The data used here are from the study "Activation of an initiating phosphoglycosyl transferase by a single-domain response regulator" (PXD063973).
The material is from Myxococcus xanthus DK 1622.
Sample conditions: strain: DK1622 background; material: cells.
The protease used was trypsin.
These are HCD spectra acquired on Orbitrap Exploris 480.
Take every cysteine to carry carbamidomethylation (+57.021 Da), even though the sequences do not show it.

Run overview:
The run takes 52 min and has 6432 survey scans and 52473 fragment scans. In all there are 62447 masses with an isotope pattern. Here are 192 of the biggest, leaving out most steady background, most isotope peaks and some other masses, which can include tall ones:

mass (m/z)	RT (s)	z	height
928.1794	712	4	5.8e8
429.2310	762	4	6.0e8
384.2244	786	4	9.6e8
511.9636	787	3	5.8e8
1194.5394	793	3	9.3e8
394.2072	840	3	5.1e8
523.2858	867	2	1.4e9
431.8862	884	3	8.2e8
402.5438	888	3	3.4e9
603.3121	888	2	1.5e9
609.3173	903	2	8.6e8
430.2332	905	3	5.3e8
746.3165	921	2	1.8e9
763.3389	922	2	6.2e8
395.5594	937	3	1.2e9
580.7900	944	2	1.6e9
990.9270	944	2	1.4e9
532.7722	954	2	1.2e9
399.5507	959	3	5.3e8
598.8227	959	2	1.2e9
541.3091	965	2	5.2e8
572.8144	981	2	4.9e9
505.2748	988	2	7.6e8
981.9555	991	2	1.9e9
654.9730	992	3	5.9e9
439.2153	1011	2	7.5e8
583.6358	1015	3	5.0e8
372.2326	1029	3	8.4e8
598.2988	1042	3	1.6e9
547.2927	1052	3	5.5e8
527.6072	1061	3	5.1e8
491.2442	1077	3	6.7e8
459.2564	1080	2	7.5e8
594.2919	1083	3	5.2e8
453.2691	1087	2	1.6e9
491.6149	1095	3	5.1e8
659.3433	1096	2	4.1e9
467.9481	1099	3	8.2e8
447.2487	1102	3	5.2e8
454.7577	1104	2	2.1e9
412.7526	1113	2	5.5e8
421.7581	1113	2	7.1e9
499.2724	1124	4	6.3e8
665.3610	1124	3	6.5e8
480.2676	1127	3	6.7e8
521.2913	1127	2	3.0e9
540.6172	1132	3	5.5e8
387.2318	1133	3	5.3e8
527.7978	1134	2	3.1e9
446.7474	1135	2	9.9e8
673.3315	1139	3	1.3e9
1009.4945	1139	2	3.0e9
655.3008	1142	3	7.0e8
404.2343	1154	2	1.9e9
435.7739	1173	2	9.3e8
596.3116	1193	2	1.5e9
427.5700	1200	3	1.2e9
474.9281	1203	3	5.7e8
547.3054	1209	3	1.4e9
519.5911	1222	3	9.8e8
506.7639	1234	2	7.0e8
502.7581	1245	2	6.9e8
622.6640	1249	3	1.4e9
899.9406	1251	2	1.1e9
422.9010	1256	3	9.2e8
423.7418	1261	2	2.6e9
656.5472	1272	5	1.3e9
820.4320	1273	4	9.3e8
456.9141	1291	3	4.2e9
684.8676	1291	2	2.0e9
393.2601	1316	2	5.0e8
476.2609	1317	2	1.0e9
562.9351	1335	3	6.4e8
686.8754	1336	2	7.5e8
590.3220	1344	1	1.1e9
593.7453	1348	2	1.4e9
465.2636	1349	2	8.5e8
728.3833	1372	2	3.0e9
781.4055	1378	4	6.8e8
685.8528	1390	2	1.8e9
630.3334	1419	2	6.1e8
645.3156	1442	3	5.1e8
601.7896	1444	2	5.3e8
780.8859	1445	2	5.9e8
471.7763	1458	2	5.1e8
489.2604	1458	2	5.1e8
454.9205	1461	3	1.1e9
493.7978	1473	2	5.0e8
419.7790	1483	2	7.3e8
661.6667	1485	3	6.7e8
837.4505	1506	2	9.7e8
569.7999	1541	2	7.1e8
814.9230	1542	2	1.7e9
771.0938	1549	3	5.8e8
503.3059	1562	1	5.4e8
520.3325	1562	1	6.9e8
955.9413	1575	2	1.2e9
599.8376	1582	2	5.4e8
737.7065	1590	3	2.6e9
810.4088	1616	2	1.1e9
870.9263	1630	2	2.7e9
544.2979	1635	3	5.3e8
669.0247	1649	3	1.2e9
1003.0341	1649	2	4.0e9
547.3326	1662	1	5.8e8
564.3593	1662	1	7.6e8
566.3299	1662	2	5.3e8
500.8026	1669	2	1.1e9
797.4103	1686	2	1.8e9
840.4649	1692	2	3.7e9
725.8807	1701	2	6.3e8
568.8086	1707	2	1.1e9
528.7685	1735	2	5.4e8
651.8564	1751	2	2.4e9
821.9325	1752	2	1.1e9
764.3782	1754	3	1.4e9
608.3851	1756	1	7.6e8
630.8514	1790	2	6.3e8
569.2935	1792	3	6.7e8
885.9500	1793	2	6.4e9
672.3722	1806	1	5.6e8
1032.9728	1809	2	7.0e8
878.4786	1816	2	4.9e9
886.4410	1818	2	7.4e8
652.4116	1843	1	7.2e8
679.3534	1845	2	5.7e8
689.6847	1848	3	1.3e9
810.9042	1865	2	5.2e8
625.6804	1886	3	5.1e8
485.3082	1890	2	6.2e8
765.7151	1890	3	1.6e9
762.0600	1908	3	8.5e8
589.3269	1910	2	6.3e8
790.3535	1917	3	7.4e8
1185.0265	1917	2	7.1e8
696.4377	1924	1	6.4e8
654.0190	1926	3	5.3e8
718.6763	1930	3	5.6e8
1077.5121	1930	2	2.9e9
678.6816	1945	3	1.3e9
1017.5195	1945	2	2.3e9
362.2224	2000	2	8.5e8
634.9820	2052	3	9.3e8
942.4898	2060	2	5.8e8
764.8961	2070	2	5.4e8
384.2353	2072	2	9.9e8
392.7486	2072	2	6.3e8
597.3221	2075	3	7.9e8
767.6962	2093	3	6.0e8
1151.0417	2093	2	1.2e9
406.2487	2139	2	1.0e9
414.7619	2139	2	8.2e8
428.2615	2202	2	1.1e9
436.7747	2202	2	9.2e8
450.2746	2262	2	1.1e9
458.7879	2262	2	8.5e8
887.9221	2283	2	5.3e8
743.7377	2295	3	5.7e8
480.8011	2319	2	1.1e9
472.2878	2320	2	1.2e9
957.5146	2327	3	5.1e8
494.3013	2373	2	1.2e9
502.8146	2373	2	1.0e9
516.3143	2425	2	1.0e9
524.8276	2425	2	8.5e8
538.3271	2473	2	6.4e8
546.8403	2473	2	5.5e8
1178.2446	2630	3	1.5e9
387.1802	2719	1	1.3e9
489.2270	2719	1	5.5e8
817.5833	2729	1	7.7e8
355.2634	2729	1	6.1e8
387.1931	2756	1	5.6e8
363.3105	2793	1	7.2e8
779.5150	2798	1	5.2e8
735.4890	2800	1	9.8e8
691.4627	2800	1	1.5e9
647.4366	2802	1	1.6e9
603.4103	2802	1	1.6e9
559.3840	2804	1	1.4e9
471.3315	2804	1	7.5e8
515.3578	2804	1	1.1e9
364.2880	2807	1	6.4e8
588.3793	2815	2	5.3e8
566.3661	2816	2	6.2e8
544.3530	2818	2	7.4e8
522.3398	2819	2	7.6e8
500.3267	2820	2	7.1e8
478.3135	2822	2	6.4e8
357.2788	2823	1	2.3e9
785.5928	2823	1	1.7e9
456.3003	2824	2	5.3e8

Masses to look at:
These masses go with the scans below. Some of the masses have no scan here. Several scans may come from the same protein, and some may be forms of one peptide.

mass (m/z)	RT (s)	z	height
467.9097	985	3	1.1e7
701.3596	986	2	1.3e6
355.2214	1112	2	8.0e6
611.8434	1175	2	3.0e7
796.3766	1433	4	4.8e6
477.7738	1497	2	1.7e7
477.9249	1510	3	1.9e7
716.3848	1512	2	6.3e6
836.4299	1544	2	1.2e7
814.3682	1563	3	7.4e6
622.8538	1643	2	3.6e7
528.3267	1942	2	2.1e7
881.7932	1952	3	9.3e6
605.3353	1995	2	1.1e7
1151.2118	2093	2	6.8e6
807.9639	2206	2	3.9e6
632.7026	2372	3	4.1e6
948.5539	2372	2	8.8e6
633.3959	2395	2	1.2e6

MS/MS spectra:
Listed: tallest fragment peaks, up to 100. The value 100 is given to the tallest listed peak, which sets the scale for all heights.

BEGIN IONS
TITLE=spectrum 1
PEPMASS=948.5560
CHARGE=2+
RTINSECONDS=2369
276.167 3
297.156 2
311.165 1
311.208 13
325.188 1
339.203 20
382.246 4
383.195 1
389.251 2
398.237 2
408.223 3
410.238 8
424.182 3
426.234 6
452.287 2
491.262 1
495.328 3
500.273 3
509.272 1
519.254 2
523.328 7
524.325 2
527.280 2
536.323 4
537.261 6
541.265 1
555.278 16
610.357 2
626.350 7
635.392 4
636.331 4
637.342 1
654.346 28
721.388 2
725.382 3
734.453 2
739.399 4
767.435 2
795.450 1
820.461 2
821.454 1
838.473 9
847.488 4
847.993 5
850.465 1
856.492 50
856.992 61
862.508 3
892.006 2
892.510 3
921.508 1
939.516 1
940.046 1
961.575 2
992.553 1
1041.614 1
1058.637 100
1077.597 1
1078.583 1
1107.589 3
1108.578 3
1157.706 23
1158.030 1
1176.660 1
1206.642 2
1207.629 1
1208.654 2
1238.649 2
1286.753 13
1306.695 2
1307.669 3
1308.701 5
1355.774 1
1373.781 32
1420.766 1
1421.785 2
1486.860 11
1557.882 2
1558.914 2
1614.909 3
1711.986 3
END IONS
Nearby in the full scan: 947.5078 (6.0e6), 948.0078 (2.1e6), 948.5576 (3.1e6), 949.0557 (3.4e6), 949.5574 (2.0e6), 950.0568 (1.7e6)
Peptide call: LAPGALSEVPVQVVFLTR
Chance of being right: 90%
Other possibilities: none in contention
From: FeS assembly protein SufD (sufD, Q1DD58)
Peak assignments:
276.17: y2
297.16: internal APGA
311.21: a4
325.19: internal PVQ
339.20: b4
382.25: a5
389.25: y3
410.24: b5
426.23: internal PGALS
495.33: a6
523.33: b6
536.32: y4
555.28: internal PGALSE
610.36: b7
635.39: y5
721.39: b8-H2O
734.45: y6
739.40: b8
820.46: b9-H2O
838.47: b9
847.49: y16-H2O++
847.99: y16-NH3++
856.49: y16++
856.99: y16++ isotope
862.51: y7
892.01: y17++
892.51: y17++ isotope
940.05: parent-NH3++
961.58: y8
1041.61: y9-NH3
1058.64: y9
1157.71: y10
1286.75: y11
1355.77: y12-H2O
1373.78: y12
1486.86: y13
1557.88: y14
1614.91: y15
1711.99: y16

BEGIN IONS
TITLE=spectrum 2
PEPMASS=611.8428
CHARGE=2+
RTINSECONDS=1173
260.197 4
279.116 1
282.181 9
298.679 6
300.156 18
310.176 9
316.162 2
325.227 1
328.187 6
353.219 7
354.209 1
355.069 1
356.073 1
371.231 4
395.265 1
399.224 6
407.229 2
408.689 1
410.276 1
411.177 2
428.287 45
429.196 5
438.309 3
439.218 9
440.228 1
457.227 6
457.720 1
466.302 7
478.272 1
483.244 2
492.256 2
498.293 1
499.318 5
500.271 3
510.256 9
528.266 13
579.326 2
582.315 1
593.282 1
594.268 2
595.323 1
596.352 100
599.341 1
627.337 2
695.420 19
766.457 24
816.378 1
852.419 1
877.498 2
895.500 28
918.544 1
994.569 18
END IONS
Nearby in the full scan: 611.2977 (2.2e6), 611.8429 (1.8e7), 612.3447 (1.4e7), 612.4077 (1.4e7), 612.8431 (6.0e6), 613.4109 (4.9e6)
Peptide call: EVVEAVPAGPVR
Chance of being right: 90%
Other possibilities: none in contention
From: FeS assembly protein SufD (sufD, Q1DD58)
Peak assignments:
298.68: y6++
300.16: internal VEA
310.18: b3-H2O
328.19: b3
399.22: internal VVEA
439.22: b4-H2O
457.23: b4
500.27: a5
510.26: b5-H2O
528.27: b5
579.33: y6-NH3
596.35: y6
599.34: a6
627.34: b6
695.42: y7
766.46: y8
877.50: y9-H2O
895.50: y9
994.57: y10

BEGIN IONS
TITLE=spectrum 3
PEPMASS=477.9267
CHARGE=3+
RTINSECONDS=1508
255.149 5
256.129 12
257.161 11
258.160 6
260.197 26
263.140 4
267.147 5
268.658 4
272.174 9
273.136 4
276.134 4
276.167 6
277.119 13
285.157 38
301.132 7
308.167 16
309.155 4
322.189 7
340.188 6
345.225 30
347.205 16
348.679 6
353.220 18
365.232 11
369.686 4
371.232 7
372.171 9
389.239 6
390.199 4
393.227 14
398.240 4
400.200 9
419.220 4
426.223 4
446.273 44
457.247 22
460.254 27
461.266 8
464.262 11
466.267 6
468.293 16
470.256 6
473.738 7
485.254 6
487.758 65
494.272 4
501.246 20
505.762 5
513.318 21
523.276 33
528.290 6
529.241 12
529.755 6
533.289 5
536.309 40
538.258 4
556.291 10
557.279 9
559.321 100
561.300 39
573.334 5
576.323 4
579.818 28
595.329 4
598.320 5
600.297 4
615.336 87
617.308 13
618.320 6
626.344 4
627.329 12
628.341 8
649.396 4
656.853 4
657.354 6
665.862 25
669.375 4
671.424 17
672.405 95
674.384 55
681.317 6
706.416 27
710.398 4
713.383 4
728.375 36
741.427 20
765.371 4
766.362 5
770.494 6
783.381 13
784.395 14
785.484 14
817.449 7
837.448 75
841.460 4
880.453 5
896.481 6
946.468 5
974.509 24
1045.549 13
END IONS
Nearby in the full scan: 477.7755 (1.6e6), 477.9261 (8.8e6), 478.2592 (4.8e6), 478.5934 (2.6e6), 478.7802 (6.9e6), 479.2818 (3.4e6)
Peptide call: TTALAHYLDVATR
Chance of being right: 99%
Other possibilities: none in contention
From: FeS assembly protein SufD (sufD, Q1DD58)
Peak assignments:
256.13: b3-H2O
258.16: y2-H2O
276.17: y2
322.19: internal LAH
347.21: y3
393.23: internal ALAH
446.27: y4
485.25: internal LAHY
487.76: y8++
523.28: y9++
529.24: internal HYLD
561.30: y5
579.82: y10++
615.34: y11++
656.85: y12-H2O++
657.35: y6-NH3
665.86: y12++
674.38: y6
837.45: y7
974.51: y8
1045.55: y9
Probably mixed in: GNIIVDLGR [z=2] - b3 285.16, y3 345.23, b4 398.24, y4 460.25, y5 559.32, y6 672.41, y7 785.48

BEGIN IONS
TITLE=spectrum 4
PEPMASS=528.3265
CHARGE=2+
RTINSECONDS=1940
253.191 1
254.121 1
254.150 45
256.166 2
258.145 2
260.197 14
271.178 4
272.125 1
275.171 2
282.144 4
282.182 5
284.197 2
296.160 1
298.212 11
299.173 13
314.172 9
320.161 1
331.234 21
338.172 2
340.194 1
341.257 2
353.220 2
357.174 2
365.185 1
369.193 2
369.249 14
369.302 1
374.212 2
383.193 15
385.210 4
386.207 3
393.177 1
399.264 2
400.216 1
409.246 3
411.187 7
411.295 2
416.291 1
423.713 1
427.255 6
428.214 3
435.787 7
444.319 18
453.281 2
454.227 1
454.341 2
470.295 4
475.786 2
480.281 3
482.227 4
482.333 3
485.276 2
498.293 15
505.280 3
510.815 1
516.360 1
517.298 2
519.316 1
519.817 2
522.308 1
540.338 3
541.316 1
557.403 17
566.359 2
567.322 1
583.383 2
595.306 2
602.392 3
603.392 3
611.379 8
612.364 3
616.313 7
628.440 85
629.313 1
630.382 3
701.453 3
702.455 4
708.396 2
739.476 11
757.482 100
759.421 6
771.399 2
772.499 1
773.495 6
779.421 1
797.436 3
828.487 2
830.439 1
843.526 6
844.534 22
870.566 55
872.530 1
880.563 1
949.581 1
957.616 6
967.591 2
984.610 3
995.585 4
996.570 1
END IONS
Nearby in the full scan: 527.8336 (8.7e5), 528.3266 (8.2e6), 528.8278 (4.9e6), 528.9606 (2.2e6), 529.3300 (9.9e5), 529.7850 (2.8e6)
Peptide call: ANIEALLALK
Chance of being right: 99%
Other possibilities: none in contention
From: FeS assembly protein SufD (sufD, Q1DD58)
Peak assignments:
260.20: y2
271.18: a3
282.14: b3-NH3
296.16: internal IEA-H2O
298.21: internal ALL
299.17: b3
314.17: internal IEA
331.23: y3
357.17: internal NIE
369.25: internal ALLA
411.19: b4-NH3
411.30: internal LLAL
427.26: internal IEAL
428.21: b4
435.79: y8++
444.32: y4
482.23: b5-NH3
519.82: parent-NH3++
557.40: y5
595.31: b6-NH3
628.44: y6
708.40: b7-NH3
739.48: y7-H2O
757.48: y7
870.57: y8
967.59: y9-NH3
984.61: y9
Probably mixed in: M[Oxidation]ILNQPLEILEQK [z=3] - y2 275.17, b3 374.21, y4 517.30, b5 616.31, y5 630.38, y6 759.42

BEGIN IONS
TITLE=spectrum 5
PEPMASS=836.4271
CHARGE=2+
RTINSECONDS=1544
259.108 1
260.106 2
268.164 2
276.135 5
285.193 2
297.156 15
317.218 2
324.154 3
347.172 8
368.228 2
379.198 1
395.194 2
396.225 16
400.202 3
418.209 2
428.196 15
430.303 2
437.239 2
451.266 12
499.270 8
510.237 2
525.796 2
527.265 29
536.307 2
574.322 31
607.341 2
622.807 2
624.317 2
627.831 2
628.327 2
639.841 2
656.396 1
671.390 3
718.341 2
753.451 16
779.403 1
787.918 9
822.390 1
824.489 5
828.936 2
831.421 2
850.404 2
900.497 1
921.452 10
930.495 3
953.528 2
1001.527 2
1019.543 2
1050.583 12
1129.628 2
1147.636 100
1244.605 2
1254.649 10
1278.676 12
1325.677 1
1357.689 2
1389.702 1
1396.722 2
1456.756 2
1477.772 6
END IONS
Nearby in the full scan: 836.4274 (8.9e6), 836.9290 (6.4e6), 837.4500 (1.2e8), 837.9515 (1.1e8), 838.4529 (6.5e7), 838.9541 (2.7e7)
Peptide call: FQAAPEQASAPQWLK
Chance of being right: 90%
Other possibilities: none in contention
From: FeS assembly protein SufD (sufD, Q1DD58)
Peak assignments:
259.11: b2-NH3
276.14: b2
347.17: b3
400.20: b4-H2O
418.21: b4
627.83: y11++
628.33: y11++ isotope
671.39: y5
900.50: y8
1254.65: y11
1325.68: y12
1396.72: y13

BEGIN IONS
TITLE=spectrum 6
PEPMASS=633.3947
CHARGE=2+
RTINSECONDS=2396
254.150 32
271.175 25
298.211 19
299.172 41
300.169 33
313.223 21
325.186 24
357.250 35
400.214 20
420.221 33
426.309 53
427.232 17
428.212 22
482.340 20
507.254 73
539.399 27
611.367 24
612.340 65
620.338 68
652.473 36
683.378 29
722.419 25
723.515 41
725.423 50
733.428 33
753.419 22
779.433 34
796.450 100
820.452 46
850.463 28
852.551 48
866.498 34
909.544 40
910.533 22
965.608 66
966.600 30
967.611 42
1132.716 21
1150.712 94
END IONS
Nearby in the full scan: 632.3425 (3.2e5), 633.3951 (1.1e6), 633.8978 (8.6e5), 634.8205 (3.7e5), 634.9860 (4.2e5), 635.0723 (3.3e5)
Compared with scan 4, this peptide measures about 210.14 Da heavier. Recurring here: that scan's b3 and b4. Shifted by that mass: that scan's y7 to 967.61 (y9 here).
Peptide call: ANIEALLALKLP
Chance of being right: 99%
Other possibilities: none in contention
From: FeS assembly protein SufD (sufD, Q1DD58)
Peak assignments:
271.18: a3
298.21: internal ALL
299.17: b3
313.22: internal ALK
357.25: y3
426.31: internal LALK
428.21: b4
612.34: b6
725.42: b7
779.43: b8-NH3
796.45: b8
909.54: b9
967.61: y9
1132.72: b11-H2O
1150.71: b11

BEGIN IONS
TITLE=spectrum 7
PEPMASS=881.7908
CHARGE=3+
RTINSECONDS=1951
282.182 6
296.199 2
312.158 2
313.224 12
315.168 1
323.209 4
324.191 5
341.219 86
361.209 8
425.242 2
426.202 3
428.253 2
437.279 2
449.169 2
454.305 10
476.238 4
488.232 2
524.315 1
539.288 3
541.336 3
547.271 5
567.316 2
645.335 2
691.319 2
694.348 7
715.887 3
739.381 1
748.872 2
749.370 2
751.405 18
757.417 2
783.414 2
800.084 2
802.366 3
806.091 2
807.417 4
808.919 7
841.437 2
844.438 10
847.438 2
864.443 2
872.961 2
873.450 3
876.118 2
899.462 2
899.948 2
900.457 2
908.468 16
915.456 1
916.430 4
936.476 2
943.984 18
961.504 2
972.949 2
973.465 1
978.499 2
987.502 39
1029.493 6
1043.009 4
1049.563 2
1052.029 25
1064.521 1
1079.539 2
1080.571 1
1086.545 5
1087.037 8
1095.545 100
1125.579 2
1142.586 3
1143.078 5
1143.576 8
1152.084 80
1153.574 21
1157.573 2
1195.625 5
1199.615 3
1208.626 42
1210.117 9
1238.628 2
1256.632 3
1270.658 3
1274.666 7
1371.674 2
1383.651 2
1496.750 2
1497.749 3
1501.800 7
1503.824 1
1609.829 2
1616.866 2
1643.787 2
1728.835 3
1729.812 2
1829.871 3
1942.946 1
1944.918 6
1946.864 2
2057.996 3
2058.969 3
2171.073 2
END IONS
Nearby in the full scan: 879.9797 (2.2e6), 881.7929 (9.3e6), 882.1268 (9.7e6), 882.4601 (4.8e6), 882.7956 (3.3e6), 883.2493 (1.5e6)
Peptide call: NLLLSESAQADARPQLEIFADDVK
Chance of being right: 99%
Other possibilities: none in contention
From: FeS assembly protein SufD (sufD, Q1DD58)
Peak assignments:
313.22: a3
323.21: b3-H2O
324.19: b3-NH3
341.22: b3
361.21: y3
437.28: b4-NH3
449.17: internal FADD
454.31: b4
476.24: y4
524.32: b5-NH3
541.34: b5
547.27: y5
694.35: y6
715.89: y12++
751.41: y13++
757.42: b7
806.09: y22+++
807.42: y7
808.92: y14++
844.44: y15++
876.12: parent-NH3+++
899.46: y16-H2O++
899.95: y16-NH3++
900.46: y16-NH3++ isotope
908.47: y16++
936.48: y8
943.98: y17++
978.50: y18-H2O++
987.50: y18++
1043.01: y19-H2O++
1049.56: y9
1052.03: y19++
1086.55: y20-H2O++
1087.04: y20-NH3++
1095.55: y20++
1142.59: b11
1143.08: y21-H2O++
1143.58: y21-NH3++
1152.08: y21++
1199.62: b22++
1208.63: y22++
1274.67: y11
1501.80: y13

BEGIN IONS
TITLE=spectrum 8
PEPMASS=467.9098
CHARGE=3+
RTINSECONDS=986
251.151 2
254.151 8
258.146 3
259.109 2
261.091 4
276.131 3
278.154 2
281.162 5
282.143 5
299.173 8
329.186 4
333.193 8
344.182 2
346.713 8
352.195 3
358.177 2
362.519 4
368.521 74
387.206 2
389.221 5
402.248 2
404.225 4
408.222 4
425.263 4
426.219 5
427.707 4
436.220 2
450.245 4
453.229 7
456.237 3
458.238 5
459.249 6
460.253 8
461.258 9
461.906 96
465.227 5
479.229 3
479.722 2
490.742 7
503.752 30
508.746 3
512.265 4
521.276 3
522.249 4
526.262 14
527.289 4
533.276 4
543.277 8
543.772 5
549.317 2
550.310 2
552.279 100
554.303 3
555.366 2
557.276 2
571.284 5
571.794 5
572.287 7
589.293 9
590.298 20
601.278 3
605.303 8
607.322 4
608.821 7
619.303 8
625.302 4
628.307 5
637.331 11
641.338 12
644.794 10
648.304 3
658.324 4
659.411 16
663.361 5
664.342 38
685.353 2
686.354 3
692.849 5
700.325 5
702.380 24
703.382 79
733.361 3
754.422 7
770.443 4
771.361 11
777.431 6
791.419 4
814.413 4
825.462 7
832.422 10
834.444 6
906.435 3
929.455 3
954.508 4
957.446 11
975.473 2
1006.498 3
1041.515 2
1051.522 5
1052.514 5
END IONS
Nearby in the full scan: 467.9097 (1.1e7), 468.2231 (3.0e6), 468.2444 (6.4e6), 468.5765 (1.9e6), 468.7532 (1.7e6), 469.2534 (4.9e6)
Peptide call: QGLPTTRDEAWK
Chance of being right: 99%
Other possibilities: none in contention
From: FeS assembly protein SufD (sufD, Q1DD58)
Peak assignments:
281.16: b3-H2O
282.14: b3-NH3
299.17: b3
333.19: y2
368.52: y9+++
387.21: y3-NH3
404.23: y3
426.22: b8-H2O++
453.23: y7++
461.91: parent-H2O+++
490.74: b9-H2O++
503.75: y8++
526.26: b10-H2O++
533.28: y4
543.28: y9-H2O++
552.28: y9++
571.28: internal PTTRD
608.82: y10++
619.30: b11-H2O++
628.31: b11++
637.33: y11++
648.30: y5
700.33: internal PTTRDE
754.42: b7
1006.50: y8
1051.52: b10-H2O

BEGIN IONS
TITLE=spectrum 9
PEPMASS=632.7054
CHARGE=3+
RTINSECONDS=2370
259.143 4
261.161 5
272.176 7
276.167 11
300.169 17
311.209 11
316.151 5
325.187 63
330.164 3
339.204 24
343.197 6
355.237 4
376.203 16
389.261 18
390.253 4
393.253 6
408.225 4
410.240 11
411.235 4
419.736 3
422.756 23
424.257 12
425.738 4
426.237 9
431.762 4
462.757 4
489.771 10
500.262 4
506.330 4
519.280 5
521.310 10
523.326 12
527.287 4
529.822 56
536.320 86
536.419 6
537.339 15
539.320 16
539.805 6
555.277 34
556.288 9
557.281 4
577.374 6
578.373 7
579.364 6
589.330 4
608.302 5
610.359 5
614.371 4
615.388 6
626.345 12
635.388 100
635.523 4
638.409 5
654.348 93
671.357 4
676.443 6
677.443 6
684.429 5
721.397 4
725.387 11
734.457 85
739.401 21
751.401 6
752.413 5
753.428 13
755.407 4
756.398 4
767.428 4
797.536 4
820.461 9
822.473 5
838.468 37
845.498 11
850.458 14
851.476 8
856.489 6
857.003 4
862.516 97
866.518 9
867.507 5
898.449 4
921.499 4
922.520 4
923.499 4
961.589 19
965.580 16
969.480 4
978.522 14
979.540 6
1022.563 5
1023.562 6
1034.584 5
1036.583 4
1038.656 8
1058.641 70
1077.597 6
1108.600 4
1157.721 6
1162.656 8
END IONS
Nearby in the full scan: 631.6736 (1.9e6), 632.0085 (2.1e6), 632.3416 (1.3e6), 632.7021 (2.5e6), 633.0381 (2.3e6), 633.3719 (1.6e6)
The same neutral mass as scan 1, at another charge and at about the same time. The peaks in common include that scan's y4, y5, y6, y7, y8, y9, y10 and y16++.
Peptide call: LAPGALSEVPVQVVFLTR
Chance of being right: 99%
Other possibilities: none in contention
From: FeS assembly protein SufD (sufD, Q1DD58)
Peak assignments:
259.14: y2-NH3
261.16: internal FL
276.17: y2
311.21: a4
316.15: internal SEV
325.19: internal PVQ
330.16: internal LSE
339.20: b4
410.24: b5
422.76: y7-H2O++
424.26: internal VPVQ
426.24: internal PGALS
431.76: y7++
521.31: y9-NH3++
523.33: b6
529.82: y9++
536.32: y4
555.28: internal PGALSE
579.36: y10++
610.36: b7
635.39: y5
721.40: b8-H2O
734.46: y6
739.40: b8
820.46: b9-H2O
838.47: b9
845.50: y7-NH3
856.49: y16++
862.52: y7
961.59: y8
1034.58: b11
1058.64: y9
1157.72: y10
1162.66: b12

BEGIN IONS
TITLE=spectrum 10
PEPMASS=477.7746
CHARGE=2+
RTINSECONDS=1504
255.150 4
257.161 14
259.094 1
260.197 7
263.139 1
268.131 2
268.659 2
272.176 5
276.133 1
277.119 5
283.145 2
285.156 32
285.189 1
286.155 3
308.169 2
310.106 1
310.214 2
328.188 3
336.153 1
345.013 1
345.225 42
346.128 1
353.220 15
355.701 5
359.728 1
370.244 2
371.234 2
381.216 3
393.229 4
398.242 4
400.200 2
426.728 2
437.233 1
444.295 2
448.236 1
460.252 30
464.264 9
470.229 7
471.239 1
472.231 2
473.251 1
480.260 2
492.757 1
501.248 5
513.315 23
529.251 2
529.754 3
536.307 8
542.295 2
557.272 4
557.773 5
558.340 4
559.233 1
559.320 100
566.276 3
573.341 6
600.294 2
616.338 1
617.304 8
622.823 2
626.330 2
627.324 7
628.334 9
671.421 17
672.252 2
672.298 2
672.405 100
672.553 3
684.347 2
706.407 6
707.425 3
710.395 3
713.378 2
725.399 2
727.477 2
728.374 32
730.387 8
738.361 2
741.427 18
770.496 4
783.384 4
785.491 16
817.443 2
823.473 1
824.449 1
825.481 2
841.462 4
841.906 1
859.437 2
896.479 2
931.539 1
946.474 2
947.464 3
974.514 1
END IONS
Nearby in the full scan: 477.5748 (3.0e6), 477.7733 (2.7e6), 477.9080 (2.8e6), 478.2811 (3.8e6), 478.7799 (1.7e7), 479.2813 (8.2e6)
Peptide call: LLTYAFAR
Chance of being right: 90%
Other possibilities: none in contention
From: FeS assembly protein SufD (sufD, Q1DD58)
Peak assignments:
310.21: b3-H2O
393.23: y3
464.26: y4
627.32: y5
728.37: y6
824.45: y7-NH3
841.46: y7

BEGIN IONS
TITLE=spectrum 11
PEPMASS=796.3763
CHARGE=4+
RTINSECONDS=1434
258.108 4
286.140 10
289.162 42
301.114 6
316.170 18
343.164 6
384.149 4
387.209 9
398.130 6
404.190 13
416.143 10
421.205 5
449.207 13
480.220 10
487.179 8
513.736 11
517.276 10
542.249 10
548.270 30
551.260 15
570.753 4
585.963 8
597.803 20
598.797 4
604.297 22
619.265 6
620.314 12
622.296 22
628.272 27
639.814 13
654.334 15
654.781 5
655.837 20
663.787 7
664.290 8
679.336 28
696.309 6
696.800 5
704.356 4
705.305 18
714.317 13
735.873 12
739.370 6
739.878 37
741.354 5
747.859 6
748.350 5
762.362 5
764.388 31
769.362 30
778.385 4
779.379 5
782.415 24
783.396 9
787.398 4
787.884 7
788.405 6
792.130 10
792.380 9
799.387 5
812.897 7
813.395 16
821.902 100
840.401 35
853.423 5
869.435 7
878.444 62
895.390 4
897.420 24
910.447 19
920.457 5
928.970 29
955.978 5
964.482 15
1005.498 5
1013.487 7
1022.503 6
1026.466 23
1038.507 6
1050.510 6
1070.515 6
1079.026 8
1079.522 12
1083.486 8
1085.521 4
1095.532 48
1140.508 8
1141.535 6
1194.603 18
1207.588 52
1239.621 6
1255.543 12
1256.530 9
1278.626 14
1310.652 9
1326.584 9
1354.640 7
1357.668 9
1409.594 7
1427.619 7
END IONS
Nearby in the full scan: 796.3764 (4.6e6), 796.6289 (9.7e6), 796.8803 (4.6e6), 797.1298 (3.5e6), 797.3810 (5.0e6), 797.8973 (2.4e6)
Peptide call: NEVHAAFAGEGGDATLN[Deamidated]GLYVGQGAQHLDNR
Chance of being right: 99%
Other possibilities: none in contention
From: FeS assembly protein SufD (sufD, Q1DD58)
Peak assignments:
258.11: internal AGE
286.14: internal LN[Deamidated]G
289.16: y2
301.11: internal GEGG
343.16: b3
404.19: y3
449.21: internal N[Deamidated]GLY
480.22: b4
513.74: b10++
517.28: y4
542.25: b11++
548.27: y10++
551.26: b5
570.75: b12++
585.96: y16+++
597.80: y11++
619.27: b13-H2O++
622.30: b6
628.27: b13++
654.33: y5
654.78: b14-H2O++
663.79: b14++
664.29: b14++ isotope
679.34: y12++
705.31: b15-H2O++
714.32: b15++
735.87: y13++
764.39: y14++
769.36: b7
792.13: parent-NH3++++
792.38: parent-NH3++++ isotope
812.90: y15-H2O++
813.40: y15-NH3++
821.90: y15++
840.40: b8
853.42: y7
869.44: y16-H2O++
878.44: y16++
897.42: b9
910.45: y8
920.46: y17-NH3++
928.97: y17++
955.98: y18-NH3++
964.48: y18++
1013.49: y19-NH3++
1026.47: b10
1038.51: y9
1050.51: y20++
1070.52: y21-NH3++
1079.03: y21++
1079.52: y21++ isotope
1083.49: b11
1095.53: y10
1140.51: b12
1194.60: y11
1207.59: y24++
1255.54: b13
1326.58: b14
1357.67: y12
1409.59: b15-H2O
1427.62: b15

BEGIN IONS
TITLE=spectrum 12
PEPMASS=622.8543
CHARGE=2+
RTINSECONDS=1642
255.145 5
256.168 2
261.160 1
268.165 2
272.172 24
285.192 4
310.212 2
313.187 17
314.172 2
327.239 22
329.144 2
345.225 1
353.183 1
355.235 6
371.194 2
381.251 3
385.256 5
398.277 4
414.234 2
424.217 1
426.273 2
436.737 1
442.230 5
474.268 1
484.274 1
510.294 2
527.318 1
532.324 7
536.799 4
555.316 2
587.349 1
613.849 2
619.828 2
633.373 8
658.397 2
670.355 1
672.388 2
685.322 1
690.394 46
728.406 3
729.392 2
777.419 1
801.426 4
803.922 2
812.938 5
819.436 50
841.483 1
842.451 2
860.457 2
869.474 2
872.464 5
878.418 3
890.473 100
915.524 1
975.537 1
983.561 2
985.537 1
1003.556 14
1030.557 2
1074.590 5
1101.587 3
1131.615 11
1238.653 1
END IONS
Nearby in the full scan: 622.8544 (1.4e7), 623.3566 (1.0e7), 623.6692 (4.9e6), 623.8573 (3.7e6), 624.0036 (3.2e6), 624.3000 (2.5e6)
Peptide call: LGAIAEGTFIPR
Chance of being right: 99%
Other possibilities: none in contention
From: FeS assembly protein SufD (sufD, Q1DD58)
Peak assignments:
255.15: y2-NH3
256.17: internal AIA
261.16: internal FI
272.17: y2
313.19: internal GAIA
314.17: internal IAE
327.24: a4
355.24: b4
371.19: internal IAEG
385.26: y3
398.28: a5
426.27: b5
436.74: y8-H2O++
527.32: a6
532.32: y4
555.32: b6
613.85: parent-H2O++
633.37: y5
672.39: y6-H2O
690.39: y6
801.43: y7-H2O
819.44: y7
860.46: b9
872.46: y8-H2O
890.47: y8
1003.56: y9
1074.59: y10
1131.62: y11
Probably mixed in: MLATLTHADGSIAIEGIR [z=3] - y3 345.23, y4 474.27, y5 587.35, y9 915.52, y10 1030.56, y11 1101.59, y12 1238.65

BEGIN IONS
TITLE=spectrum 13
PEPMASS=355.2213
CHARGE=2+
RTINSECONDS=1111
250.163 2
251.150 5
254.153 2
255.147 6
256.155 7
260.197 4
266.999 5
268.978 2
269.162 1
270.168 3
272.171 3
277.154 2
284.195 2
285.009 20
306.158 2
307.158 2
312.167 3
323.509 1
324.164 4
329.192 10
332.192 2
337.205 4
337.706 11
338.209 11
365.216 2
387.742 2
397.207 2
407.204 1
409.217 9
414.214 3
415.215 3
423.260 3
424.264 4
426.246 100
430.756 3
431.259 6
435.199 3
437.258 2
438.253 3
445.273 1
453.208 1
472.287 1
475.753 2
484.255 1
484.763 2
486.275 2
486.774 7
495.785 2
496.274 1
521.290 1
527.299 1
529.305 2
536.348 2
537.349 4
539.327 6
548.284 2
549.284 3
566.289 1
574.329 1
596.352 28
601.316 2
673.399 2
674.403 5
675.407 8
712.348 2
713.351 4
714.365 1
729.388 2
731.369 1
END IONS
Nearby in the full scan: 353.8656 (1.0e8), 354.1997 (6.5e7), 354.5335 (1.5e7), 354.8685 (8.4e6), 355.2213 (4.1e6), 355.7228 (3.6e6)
Peptide call: LGLPGPR
Chance of being right: 99%
Other possibilities: none in contention
From: FeS assembly protein SufD (sufD, Q1DD58)
Peak assignments:
255.15: y2-NH3
270.17: y5++
272.17: y2
284.20: b3
312.17: y3-NH3
329.19: y3
365.22: internal LPGP
409.22: y4-NH3
426.25: y4
539.33: y5
596.35: y6

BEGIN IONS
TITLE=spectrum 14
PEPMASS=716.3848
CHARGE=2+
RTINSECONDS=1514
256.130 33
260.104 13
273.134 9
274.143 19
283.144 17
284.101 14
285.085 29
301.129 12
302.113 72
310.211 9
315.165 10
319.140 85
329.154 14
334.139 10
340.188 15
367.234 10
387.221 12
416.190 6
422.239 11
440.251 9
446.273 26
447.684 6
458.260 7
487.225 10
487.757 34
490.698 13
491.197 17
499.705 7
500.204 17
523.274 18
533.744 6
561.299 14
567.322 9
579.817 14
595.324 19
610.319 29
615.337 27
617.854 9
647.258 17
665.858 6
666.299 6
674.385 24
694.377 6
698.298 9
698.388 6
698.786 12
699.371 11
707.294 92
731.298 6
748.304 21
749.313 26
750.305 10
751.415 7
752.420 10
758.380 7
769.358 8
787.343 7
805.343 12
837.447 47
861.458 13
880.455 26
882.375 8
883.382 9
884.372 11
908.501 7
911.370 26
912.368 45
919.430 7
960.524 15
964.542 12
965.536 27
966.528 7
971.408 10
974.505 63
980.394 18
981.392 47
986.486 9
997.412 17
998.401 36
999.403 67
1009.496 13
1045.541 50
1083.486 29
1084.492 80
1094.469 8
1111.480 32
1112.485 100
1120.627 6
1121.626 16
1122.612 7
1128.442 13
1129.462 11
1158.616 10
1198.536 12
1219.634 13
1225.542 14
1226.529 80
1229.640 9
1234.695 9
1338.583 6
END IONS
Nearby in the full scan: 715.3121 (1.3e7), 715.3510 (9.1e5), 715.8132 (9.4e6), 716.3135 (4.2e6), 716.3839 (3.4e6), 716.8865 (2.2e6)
Same neutral mass as scan 3, at another charge and at about the same time. The peaks in common include that scan's y7, y8, y8++, y9, y9++, y10++, y11++ and y12++.
Peptide call: TTALAHYLDVATR
Chance of being right: 99%
Other possibilities: none in contention
From: FeS assembly protein SufD (sufD, Q1DD58)
Peak assignments:
256.13: b3-H2O
274.14: b3
387.22: b4
440.25: b5-H2O
446.27: y4
458.26: b5
487.76: y8++
523.27: y9++
561.30: y5
567.32: a6
579.82: y10++
595.32: b6
615.34: y11++
665.86: y12++
674.39: y6
758.38: b7
837.45: y7
974.51: y8
986.49: b9
1045.54: y9
1158.62: y10
1229.64: y11
Probably mixed in: RGDSACTYSINW [z=2] - y2 319.14, b3 329.15, b4 416.19, b5 487.23, b6 647.26, b7 748.30, b8 911.37, b9 998.40, b10 1111.48

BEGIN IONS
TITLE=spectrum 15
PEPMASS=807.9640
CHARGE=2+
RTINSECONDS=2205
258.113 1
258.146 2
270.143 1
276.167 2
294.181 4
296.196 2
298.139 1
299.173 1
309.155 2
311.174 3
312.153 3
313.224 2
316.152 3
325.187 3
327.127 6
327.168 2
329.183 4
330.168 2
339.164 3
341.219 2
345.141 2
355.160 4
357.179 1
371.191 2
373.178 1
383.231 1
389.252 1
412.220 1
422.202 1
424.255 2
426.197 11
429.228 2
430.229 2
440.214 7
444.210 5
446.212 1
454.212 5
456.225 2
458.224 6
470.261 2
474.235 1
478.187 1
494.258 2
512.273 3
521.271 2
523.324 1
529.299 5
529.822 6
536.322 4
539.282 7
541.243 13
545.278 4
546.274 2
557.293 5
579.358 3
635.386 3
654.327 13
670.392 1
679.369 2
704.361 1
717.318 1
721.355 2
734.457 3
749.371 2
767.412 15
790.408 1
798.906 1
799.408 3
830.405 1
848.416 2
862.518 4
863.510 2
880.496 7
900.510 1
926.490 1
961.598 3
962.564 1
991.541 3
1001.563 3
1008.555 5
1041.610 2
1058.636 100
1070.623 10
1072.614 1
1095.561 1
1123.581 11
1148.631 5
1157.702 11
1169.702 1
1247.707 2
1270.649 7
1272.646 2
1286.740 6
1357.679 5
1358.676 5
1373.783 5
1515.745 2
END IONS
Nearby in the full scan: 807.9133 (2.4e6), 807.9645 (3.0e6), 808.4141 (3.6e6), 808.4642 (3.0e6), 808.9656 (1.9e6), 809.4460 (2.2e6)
Against scan 9, the neutral mass is about 281.18 Da lighter. Recurring here: scan 9's y5, y6, y7, y8, y9, y9++, y10 and y10++. Moved by the same mass: scan 9's b7 to 329.18 (b4 here), b8 to 458.22 (b5 here), b9 to 557.29 (b6 here).
Peptide call: GALSEVPVQVVFLTR
Chance of being right: 99%
Other possibilities: none in contention
From: FeS assembly protein SufD (sufD, Q1DD58)
Peak assignments:
276.17: y2
296.20: internal VPV
298.14: internal SEV-H2O
311.17: b4-H2O
316.15: internal SEV
325.19: internal PVQ
329.18: b4
330.17: internal LSE
389.25: y3
424.26: internal VPVQ
430.23: a5
440.21: b5-H2O
458.22: b5
523.32: internal PVQVV
529.30: a6
529.82: y9++
536.32: y4
539.28: b6-H2O
557.29: b6
579.36: y10++
635.39: y5
670.39: internal PVQVVF
734.46: y6
862.52: y7
961.60: y8
1041.61: y9-NH3
1058.64: y9
1157.70: y10
1286.74: y11
1373.78: y12

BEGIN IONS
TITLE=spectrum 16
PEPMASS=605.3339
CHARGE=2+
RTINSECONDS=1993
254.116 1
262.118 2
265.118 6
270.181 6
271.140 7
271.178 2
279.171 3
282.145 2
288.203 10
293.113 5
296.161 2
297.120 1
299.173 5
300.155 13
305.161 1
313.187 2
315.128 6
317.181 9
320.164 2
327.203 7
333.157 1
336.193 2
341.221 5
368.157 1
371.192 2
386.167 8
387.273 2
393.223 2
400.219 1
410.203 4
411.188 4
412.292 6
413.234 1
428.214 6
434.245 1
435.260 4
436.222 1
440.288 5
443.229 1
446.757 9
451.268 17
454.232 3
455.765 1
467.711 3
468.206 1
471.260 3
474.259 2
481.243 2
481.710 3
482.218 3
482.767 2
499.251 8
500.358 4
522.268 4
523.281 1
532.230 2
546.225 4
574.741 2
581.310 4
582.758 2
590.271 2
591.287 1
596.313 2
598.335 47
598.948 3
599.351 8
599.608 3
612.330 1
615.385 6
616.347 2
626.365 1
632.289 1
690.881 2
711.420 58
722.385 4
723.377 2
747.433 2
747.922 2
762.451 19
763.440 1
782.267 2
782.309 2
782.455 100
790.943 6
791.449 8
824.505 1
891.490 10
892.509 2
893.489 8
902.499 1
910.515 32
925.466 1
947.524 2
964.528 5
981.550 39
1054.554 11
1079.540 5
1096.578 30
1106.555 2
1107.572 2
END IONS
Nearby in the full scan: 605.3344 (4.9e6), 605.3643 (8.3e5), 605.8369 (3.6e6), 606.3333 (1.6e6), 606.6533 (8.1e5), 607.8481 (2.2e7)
Peptide call: LDAQALFYLR
Chance of being right: 99%
Other possibilities: none in contention
From: FeS assembly protein SufD (sufD, Q1DD58)
Peak assignments:
271.14: internal AQA
271.18: y2-NH3
282.15: b3-H2O
288.20: y2
300.16: b3
313.19: internal QAL
315.13: internal DAQ
386.17: internal DAQA
400.22: a4
410.20: b4-H2O
411.19: b4-NH3
428.21: b4
451.27: y3
455.77: y7++
471.26: a5
481.24: b5-H2O
482.77: y8-NH3++
499.25: b5
581.31: y4-NH3
598.34: y4
612.33: b6
711.42: y5
782.46: y6
893.49: y7-NH3
910.52: y7
964.53: y8-NH3
981.55: y8
1096.58: y9

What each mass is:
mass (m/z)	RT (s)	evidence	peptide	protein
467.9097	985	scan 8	QGLPTTRDEAWK	sufD
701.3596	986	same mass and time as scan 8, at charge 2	QGLPTTRDEAWK	sufD
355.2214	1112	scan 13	LGLPGPR	sufD
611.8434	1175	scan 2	EVVEAVPAGPVR	sufD
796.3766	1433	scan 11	NEVHAAFAGEGGDATLN[Deamidated]GLYVGQGAQHLDNR	sufD
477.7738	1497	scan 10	LLTYAFAR	sufD
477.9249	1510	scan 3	TTALAHYLDVATR	sufD
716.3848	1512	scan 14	TTALAHYLDVATR	sufD
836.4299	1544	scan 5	FQAAPEQASAPQWLK	sufD
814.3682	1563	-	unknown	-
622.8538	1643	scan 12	LGAIAEGTFIPR	sufD
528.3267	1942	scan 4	ANIEALLALK	sufD
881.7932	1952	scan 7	NLLLSESAQADARPQLEIFADDVK	sufD
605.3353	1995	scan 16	LDAQALFYLR	sufD
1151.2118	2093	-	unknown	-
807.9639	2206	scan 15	GALSEVPVQVVFLTR	sufD
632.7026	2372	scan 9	LAPGALSEVPVQVVFLTR	sufD
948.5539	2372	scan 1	LAPGALSEVPVQVVFLTR	sufD
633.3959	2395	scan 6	ANIEALLALKLP	sufD

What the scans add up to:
- Scans 1, 2, 3, 4, 5, 6, 7, 8, 9, 10, 11, 12, 13, 14, 15 and 16: 14 peptides of FeS assembly protein SufD (sufD, Q1DD58). These scans cover residues 2-29, 42-53, 57-68, 85-91, 160-177, 273-303, 352-375, 385-394 and 406-437 of its 446 residues.